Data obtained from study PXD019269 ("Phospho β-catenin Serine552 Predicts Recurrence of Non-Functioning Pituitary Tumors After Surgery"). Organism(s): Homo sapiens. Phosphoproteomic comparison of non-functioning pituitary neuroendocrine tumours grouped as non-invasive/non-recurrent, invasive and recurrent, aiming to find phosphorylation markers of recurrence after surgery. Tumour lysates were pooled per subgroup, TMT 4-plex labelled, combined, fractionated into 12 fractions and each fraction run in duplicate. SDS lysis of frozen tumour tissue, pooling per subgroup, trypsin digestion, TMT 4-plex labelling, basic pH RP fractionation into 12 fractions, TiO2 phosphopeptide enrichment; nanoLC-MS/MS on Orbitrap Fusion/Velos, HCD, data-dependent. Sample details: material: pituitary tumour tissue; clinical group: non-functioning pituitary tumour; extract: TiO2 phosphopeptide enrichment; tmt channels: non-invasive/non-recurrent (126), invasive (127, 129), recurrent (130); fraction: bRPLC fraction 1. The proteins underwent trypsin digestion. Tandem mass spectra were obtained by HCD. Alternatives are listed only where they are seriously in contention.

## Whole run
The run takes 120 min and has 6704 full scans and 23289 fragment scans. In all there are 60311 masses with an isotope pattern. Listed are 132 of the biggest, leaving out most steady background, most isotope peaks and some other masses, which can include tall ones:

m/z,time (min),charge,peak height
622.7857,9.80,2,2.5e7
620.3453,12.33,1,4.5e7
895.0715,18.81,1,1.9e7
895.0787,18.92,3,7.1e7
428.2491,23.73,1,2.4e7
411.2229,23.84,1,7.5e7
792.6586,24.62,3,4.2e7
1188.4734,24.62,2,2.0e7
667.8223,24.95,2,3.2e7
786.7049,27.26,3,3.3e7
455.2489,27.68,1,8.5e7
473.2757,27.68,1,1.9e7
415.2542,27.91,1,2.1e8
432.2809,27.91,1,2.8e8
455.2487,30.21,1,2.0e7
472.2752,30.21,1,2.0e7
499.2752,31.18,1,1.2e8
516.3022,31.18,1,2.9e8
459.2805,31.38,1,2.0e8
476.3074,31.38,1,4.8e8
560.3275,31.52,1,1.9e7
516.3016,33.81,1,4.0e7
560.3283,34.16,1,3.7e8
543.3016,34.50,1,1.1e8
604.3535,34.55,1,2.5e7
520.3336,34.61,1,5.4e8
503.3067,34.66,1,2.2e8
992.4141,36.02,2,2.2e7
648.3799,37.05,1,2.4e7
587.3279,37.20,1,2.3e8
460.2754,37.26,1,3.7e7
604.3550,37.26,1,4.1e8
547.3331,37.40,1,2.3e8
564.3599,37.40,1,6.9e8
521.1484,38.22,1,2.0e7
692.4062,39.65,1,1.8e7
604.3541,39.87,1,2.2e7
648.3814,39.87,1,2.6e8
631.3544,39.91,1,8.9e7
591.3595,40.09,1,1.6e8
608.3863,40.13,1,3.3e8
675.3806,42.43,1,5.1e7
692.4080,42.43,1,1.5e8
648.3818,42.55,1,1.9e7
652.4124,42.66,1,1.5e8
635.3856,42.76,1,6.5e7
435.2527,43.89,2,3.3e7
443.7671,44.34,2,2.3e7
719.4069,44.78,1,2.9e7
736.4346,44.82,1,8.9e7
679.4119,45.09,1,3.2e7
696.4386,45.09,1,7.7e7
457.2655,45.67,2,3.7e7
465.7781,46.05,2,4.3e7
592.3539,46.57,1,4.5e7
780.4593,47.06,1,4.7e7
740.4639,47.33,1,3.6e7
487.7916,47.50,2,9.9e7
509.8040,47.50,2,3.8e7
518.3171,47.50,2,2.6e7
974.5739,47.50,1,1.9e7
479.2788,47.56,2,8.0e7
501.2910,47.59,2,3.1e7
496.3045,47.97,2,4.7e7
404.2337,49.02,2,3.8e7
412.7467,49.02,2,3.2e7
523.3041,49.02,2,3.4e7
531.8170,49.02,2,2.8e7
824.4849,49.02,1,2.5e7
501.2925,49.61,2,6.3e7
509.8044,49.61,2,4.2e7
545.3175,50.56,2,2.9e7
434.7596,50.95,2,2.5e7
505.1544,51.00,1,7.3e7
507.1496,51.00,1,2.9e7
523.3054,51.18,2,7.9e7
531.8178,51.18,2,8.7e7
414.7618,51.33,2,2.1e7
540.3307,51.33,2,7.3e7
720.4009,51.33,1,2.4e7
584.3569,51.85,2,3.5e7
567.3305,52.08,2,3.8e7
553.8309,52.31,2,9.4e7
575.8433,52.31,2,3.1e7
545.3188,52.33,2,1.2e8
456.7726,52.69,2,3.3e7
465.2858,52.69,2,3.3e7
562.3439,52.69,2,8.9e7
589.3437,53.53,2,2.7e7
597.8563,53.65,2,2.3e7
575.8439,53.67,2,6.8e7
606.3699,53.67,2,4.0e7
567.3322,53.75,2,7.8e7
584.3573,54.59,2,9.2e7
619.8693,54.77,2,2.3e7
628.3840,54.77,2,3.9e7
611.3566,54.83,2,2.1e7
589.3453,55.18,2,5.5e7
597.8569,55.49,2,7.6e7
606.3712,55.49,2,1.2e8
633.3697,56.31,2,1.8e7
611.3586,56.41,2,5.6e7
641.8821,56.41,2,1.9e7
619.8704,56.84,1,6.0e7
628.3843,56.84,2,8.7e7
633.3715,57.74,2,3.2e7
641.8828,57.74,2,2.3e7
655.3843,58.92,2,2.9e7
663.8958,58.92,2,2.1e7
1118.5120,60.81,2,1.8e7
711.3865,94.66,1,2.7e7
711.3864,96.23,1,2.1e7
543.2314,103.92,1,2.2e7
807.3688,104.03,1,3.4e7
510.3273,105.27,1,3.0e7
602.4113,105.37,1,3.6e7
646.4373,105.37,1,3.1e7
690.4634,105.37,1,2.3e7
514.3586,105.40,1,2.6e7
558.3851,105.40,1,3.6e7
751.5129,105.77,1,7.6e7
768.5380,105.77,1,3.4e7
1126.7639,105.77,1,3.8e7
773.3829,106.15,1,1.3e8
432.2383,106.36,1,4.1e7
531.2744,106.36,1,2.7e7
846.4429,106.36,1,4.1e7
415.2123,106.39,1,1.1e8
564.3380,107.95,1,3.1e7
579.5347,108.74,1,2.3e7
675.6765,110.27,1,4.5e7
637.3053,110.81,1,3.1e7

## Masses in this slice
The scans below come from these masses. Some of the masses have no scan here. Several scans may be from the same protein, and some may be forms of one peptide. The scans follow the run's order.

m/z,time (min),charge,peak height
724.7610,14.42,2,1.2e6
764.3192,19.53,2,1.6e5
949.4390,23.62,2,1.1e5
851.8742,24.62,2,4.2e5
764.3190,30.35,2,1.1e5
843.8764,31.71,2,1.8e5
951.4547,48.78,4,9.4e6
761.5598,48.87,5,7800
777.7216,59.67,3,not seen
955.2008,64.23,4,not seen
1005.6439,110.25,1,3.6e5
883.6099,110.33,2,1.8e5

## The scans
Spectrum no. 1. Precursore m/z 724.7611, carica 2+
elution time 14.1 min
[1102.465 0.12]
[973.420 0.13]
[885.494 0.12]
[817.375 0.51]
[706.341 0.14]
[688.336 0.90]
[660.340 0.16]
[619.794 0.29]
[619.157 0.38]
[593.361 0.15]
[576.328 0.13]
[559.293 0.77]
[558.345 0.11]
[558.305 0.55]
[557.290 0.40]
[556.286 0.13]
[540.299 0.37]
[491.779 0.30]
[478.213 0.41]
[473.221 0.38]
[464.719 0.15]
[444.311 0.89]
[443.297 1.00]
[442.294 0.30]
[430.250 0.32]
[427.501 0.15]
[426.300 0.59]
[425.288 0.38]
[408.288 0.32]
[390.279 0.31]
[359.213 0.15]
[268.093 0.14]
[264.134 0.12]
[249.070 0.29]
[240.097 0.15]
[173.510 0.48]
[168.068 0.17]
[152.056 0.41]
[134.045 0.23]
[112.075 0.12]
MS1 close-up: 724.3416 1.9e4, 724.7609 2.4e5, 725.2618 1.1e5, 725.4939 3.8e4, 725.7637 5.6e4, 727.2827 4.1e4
Top candidate: [+229.1629]-EAEEESS[+79.9663]EDD
Confidence: possible, 60%
Alternative assignments: [+229.1629]-EAEEES[+79.9663]SEDD [possible, 40%]
Same sequence; the site is what is uncertain.
Protein: Translation initiation factor eIF2B subunit epsilon (EIF2B5, Q13144)
Annotation (first sequence):
- y1+, 134.045
- y2+, 249.070
- b1+, 359.213
- b2+, 430.250
- b3+, 559.293
- a4+, 660.340
- b4+, 688.336
- b5+, 817.375
- b8-H3PO4+, 1102.465

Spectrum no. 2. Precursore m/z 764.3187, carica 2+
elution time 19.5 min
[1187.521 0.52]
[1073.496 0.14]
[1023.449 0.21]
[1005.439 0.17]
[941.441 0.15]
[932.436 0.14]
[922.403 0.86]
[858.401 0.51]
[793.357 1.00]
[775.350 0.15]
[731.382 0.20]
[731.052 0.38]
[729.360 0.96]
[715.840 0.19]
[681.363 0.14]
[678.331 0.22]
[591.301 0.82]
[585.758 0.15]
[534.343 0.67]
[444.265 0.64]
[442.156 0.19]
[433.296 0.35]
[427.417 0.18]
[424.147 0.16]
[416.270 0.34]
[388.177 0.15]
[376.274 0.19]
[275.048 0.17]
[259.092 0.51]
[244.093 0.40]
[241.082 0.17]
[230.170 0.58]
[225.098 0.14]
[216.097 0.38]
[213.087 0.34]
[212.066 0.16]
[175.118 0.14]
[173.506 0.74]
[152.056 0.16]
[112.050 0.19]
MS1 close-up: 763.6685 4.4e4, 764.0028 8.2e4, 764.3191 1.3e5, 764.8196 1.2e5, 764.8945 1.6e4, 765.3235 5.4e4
Top candidate: [+229.1629]-DVM[+15.9949]SDETNNEE
Confidence: confident, 99%
Alternative assignments: none found
Protein: Microtubule-associated protein 1B (MAP1B, P46821)
Annotation:
- intact tag, 230.170
- y2-H2O+, 259.092
- a2+, 416.270
- b2+, 444.265
- b3+, 591.301
- b4+, 678.331
- b5-CH4SO+, 729.360
- b5-H2O+, 775.350
- b5+, 793.357
- b6-CH4SO+, 858.401
- b6+, 922.403
- b7-H2O+, 1005.439
- b7+, 1023.449
- b8-CH4SO+, 1073.496

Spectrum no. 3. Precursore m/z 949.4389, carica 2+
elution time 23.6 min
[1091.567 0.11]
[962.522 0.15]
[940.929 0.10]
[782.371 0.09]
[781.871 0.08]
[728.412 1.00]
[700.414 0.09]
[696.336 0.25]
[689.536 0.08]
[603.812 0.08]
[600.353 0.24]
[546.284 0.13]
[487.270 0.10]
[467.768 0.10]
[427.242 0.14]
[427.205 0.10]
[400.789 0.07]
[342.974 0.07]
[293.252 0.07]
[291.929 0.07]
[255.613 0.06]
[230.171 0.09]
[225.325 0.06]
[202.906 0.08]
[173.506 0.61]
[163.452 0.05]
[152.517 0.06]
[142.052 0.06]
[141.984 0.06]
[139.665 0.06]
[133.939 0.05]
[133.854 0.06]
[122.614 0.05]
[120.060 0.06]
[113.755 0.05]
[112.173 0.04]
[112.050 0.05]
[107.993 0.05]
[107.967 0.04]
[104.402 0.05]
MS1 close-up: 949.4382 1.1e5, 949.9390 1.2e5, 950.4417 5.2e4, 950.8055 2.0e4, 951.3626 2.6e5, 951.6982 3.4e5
Top candidate: [+229.1629]-EQLQPHENGEGNSET
Confidence: confident, 99%
Alternative assignments: none found
Protein: Integrin alpha-V (ITGAV, P06756)
Annotation:
- intact tag, 230.171
- b2+, 487.270
- b7++, 546.284
- b3+, 600.353
- b10++, 696.336
- a4+, 700.414
- b4+, 728.412
- b12++, 781.871
- b12++ iso1, 782.371
- prec-NH3++, 940.929
- b6+, 962.522
- b7+, 1091.567

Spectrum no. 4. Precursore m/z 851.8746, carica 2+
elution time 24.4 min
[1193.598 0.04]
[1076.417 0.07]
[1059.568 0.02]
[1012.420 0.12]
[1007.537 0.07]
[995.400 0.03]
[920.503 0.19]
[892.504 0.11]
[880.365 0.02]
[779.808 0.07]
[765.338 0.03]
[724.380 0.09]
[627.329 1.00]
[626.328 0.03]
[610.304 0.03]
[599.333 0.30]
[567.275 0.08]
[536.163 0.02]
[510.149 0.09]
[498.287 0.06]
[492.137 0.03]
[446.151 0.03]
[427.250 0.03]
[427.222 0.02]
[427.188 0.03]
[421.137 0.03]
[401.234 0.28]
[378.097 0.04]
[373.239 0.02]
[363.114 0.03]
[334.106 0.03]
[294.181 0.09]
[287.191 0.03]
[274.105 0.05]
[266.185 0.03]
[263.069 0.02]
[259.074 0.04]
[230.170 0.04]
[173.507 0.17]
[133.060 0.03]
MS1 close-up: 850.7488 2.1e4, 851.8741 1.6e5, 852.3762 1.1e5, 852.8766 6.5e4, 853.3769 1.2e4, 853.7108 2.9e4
Top candidate: [+229.1629]-GNPEPPVSGEM[+15.9949]DDN
Confidence: confident, 99%
Alternative assignments: none found
Protein: Fibrillin-1 (FBN1, P35555)
Annotation:
- y1+, 133.060
- intact tag, 230.170
- internal M[+15.9949]D, 263.069
- internal SGE, 274.105
- b1+, 287.191
- internal PPV, 294.181
- internal GEM[+15.9949], 334.106
- y3+, 363.114
- a2+, 373.239
- internal M[+15.9949]DD, 378.097
- b2+, 401.234
- internal SGEM[+15.9949], 421.137
- y4-CH4SO+, 446.151
- y4-H2O+, 492.137
- b3+, 498.287
- y4+, 510.149
- internal PPVSGE, 567.275
- a4+, 599.333
- b4-NH3+, 610.304
- b4+, 627.329
- b5+, 724.380
- a7+, 892.504
- b7+, 920.503
- b8+, 1007.537
- y10-CH4SO+, 1012.420
- y10+, 1076.417
- b10+, 1193.598

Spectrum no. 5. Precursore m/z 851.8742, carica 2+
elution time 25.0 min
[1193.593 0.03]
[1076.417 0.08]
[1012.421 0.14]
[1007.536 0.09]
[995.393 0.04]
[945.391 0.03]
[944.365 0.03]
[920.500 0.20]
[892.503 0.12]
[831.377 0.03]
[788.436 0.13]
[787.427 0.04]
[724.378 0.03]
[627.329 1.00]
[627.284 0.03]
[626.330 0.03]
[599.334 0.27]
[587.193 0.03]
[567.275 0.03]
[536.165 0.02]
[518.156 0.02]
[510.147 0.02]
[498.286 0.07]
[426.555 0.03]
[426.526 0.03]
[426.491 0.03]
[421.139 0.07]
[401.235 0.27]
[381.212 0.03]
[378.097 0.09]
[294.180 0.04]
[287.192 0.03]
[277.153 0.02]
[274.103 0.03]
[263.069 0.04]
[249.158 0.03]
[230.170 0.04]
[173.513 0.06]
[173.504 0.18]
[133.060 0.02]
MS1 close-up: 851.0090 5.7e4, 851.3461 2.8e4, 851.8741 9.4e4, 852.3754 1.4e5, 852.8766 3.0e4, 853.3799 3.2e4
Same precursor as scan 4. Shared peaks include scan 4's b4+, b5+, b7+, b8+, b10+, y1+, y4+ and y10+.
Top candidate: [+229.1629]-GNPEPPVSGEM[+15.9949]DDN
Confidence: confident, 99%
Alternative assignments: none found
Protein: Fibrillin-1 (FBN1, P35555)
Annotation:
- y1+, 133.060
- intact tag, 230.170
- internal M[+15.9949]D, 263.069
- internal SGE, 274.103
- b1+, 287.192
- internal PPV, 294.180
- internal M[+15.9949]DD, 378.097
- internal PPVS, 381.212
- b2+, 401.235
- internal SGEM[+15.9949], 421.139
- b3+, 498.286
- y4+, 510.147
- internal PPVSGE, 567.275
- a4+, 599.334
- b4+, 627.329
- b5+, 724.378
- a7+, 892.503
- b7+, 920.500
- b8+, 1007.536
- y10-CH4SO+, 1012.421
- y10+, 1076.417
- b10+, 1193.593

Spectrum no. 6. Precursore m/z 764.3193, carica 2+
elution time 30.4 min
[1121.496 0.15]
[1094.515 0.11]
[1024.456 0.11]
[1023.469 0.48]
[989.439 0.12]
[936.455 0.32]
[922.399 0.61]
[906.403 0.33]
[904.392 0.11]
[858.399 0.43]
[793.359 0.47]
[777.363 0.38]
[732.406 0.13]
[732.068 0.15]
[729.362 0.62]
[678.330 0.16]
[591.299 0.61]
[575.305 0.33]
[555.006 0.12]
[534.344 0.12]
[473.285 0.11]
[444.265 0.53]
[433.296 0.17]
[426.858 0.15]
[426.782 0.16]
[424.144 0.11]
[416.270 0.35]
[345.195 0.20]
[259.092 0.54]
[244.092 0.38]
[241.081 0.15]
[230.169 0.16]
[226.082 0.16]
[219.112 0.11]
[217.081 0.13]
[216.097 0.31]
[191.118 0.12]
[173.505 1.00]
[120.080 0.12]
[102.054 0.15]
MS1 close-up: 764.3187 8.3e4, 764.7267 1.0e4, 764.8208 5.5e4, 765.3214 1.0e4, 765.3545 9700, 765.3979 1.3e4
Same precursor as scan 2, but 11 min later. Recurring here: that scan's b2+, b3+, b4+, b5+ and b6+.
Top candidate: [+229.1629]-DVM[+15.9949]SDETNNEE
Confidence: confident, 99%
Alternative assignments: none found
Protein: Microtubule-associated protein 1B (MAP1B, P46821)
Annotation:
- Imm-E, 102.054
- intact tag, 230.169
- y2-H2O+, 259.092
- b1+, 345.195
- a2+, 416.270
- b2+, 444.265
- b3+, 591.299
- b4+, 678.330
- b5-CH4SO+, 729.362
- b5+, 793.359
- b6-CH4SO+, 858.399
- b6-H2O+, 904.392
- b6+, 922.399

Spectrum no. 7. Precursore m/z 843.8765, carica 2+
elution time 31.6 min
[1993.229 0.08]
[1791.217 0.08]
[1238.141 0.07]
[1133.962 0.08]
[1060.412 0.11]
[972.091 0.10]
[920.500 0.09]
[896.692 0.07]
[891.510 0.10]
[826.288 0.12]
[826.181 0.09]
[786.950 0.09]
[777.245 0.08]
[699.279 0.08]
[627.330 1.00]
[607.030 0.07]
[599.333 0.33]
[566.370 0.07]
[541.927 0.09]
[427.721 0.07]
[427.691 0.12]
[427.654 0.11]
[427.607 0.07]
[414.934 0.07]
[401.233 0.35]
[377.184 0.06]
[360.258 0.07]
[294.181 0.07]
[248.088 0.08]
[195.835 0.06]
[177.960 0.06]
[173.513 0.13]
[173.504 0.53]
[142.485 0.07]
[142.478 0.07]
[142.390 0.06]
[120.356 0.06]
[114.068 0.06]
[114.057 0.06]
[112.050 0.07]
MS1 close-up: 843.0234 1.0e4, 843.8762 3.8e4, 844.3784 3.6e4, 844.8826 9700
Against scan 5, the neutral mass is about 16.00 Da lighter. Shared peaks include that scan's b2+, b4+ and b7+. Shifted by that mass: that scan's y10+ to 1060.412.
Top candidate: [+229.1629]-GNPEPPVSGEMDDN
Confidence: possible, 60%
Alternative assignments: none found
Protein: Fibrillin-1 (FBN1, P35555), if the peptide is right
Annotation:
- y2+, 248.088
- internal PPV, 294.181
- b2+, 401.233
- a4+, 599.333
- b4+, 627.330
- b7+, 920.500
- y10+, 1060.412

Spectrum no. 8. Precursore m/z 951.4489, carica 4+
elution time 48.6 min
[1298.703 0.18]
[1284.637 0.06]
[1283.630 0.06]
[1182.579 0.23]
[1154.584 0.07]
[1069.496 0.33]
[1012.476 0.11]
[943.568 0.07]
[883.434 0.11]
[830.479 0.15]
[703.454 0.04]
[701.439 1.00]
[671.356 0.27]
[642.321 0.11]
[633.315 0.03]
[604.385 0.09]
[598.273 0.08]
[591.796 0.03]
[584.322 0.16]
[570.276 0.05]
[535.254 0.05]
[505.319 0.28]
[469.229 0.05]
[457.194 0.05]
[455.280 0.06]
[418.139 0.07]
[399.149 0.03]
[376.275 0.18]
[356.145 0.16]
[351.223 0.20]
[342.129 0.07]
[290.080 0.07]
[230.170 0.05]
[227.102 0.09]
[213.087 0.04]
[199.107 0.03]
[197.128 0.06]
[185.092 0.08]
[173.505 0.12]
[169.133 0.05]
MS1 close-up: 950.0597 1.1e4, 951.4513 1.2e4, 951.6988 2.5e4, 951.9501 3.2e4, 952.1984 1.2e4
Top candidate: [+229.1629]-GPAESPDEGITTTEGEGEC[+57.0215]EQTPEELEPVEK[+229.1629]
Confidence: confident, 99%
Alternative assignments: none found
Protein: Microtubule-associated protein 1B (MAP1B, P46821)
Annotation:
- internal PV-CO, 169.133
- internal SP, 185.092
- internal PV, 197.128
- internal TP, 199.107
- internal PD, 213.087
- internal PE, 227.102
- intact tag, 230.170
- internal EC[+57.0215], 290.080
- internal PDE, 342.129
- y4++, 351.223
- internal PEE, 356.145
- y1+, 376.275
- internal PDEG, 399.149
- internal C[+57.0215]EQ, 418.139
- b3+, 455.280
- internal TPEE, 457.194
- internal PEEL, 469.229
- y2+, 505.319
- b4+, 584.322
- internal PEELE, 598.273
- y3+, 604.385
- b5+, 671.356
- y4+, 701.439
- y5+, 830.479
- b7+, 883.434
- y6+, 943.568
- b8+, 1012.476
- b9+, 1069.496
- a10+, 1154.584
- b10+, 1182.579
- b11+, 1283.630
- b11+ iso1, 1284.637
- y9+, 1298.703

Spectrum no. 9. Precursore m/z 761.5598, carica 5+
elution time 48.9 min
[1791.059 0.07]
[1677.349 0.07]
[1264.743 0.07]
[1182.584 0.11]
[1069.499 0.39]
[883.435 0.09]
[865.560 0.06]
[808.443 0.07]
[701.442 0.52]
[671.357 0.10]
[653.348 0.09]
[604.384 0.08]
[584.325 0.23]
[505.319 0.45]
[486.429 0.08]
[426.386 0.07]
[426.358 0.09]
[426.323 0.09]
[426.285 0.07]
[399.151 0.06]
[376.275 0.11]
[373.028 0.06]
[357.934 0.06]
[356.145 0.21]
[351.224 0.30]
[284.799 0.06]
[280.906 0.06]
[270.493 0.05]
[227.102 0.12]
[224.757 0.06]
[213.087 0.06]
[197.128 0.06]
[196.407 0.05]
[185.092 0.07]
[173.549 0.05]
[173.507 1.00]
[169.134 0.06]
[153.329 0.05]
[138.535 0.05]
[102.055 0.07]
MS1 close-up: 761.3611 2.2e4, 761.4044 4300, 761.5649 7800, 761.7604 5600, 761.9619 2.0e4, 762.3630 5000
Top candidate: [+229.1629]-GPAESPDEGITTTEGEGEC[+57.0215]EQTPEELEPVEK[+229.1629] isolated at M+1
Confidence: probable, 90%
Alternative assignments: none found
Protein: Microtubule-associated protein 1B (MAP1B, P46821)
Annotation:
- Imm-E, 102.055
- internal PV-CO, 169.134
- internal SP, 185.092
- internal PV, 197.128
- internal PD, 213.087
- internal PE, 227.102
- y4++, 351.224
- internal PEE, 356.145
- y1+, 376.275
- internal PDEG, 399.151
- y2+, 505.319
- b4+, 584.325
- y3+, 604.384
- b5-H2O+, 653.348
- b5+, 671.357
- y4+, 701.442
- b7+, 883.435
- b9+, 1069.499
- b10+, 1182.584

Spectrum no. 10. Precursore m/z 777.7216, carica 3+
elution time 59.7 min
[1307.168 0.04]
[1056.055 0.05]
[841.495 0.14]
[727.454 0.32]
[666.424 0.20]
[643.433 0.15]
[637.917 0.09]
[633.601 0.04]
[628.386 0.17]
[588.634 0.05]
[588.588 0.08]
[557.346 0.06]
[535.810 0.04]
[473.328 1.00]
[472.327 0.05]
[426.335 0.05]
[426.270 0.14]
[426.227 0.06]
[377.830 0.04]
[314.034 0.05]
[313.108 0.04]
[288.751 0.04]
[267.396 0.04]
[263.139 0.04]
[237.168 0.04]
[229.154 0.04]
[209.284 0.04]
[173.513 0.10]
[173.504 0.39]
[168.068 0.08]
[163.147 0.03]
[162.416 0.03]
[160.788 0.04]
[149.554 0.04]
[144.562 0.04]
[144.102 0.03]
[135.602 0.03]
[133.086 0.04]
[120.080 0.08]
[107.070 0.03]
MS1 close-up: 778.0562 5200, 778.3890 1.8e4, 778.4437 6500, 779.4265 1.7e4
Top candidate: [+229.1629]-VVEAVNSDSDS[+79.9663]EFGIPK[+229.1629]
Confidence: possible, 40%
Alternative assignments: [+229.1629]-VVEAVNSDS[+79.9663]DSEFGIPK[+229.1629] [unlikely, 30%]; [+229.1629]-VVEAVNS[+79.9663]DSDSEFGIPK[+229.1629] [unlikely, 15%]
Same sequence; the site is what is uncertain.
Protein: DNA topoisomerase 2-beta (TOP2B, Q02880)
Annotation (first sequence):
- Imm-F, 120.080
- y2++, 237.168
- y2+, 473.328
- b3+, 557.346
- b4+, 628.386
- y4+, 643.433
- b5+, 727.454
- b6+, 841.495

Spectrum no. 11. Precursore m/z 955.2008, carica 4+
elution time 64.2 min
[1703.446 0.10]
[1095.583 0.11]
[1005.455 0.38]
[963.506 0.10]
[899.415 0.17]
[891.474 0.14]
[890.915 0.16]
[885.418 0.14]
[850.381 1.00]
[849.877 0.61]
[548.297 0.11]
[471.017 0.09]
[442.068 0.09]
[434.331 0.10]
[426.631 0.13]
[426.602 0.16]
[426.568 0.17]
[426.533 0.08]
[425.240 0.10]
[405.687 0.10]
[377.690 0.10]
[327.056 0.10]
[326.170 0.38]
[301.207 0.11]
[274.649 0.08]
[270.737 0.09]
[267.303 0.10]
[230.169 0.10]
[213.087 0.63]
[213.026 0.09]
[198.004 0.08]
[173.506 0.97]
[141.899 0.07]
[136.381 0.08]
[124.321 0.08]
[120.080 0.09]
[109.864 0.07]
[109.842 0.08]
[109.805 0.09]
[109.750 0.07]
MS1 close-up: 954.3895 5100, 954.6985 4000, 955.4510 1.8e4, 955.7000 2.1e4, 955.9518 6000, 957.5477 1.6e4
Top candidate: APK[+229.1629]PEDIDEEDDDVPDLVENFDEASK[+229.1629]NEAN
Confidence: possible, 60%
Alternative assignments: none found
Protein: Transcription factor BTF3 homolog 4 (BTF3L4, Q96K17), if the peptide is right
Annotation:
- Imm-F, 120.080
- intact tag, 230.169
- internal PDL, 326.170
- b6-H2O++, 425.240
- b8++, 548.297
- b13++, 849.877
- b13++ iso1, 850.381
- y6+, 891.474
- b14++, 899.415
- b16++, 1005.455
- b8+, 1095.583

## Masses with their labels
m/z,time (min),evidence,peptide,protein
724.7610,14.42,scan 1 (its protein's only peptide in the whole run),[+229.1629]-EAEEESS[+79.9663]EDD (site uncertain),EIF2B5 (rests on one peptide)
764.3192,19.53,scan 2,[+229.1629]-DVM[+15.9949]SDETNNEE,MAP1B
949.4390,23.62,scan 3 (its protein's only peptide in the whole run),[+229.1629]-EQLQPHENGEGNSET,ITGAV (rests on one peptide)
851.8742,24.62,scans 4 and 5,[+229.1629]-GNPEPPVSGEM[+15.9949]DDN,FBN1
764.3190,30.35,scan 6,[+229.1629]-DVM[+15.9949]SDETNNEE,MAP1B
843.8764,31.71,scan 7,[+229.1629]-GNPEPPVSGEMDDN (uncertain),"FBN1, if the peptide is right"
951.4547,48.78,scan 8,[+229.1629]-GPAESPDEGITTTEGEGEC[+57.0215]EQTPEELEPVEK[+229.1629],MAP1B
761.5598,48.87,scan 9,[+229.1629]-GPAESPDEGITTTEGEGEC[+57.0215]EQTPEELEPVEK[+229.1629] isolated at M+1,MAP1B
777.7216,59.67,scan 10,[+229.1629]-VVEAVNSDSDS[+79.9663]EFGIPK[+229.1629] (site uncertain),TOP2B
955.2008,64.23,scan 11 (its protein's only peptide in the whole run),APK[+229.1629]PEDIDEEDDDVPDLVENFDEASK[+229.1629]NEAN (uncertain),"BTF3L4, if the peptide is right (rests on one peptide)"
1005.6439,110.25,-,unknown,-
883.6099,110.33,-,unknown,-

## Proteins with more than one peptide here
- Scans 2, 6, 8 and 9: 2 peptides of Microtubule-associated protein 1B (MAP1B, P46821). These scans cover residues 887-917 and 1141-1151 of its 2468 residues.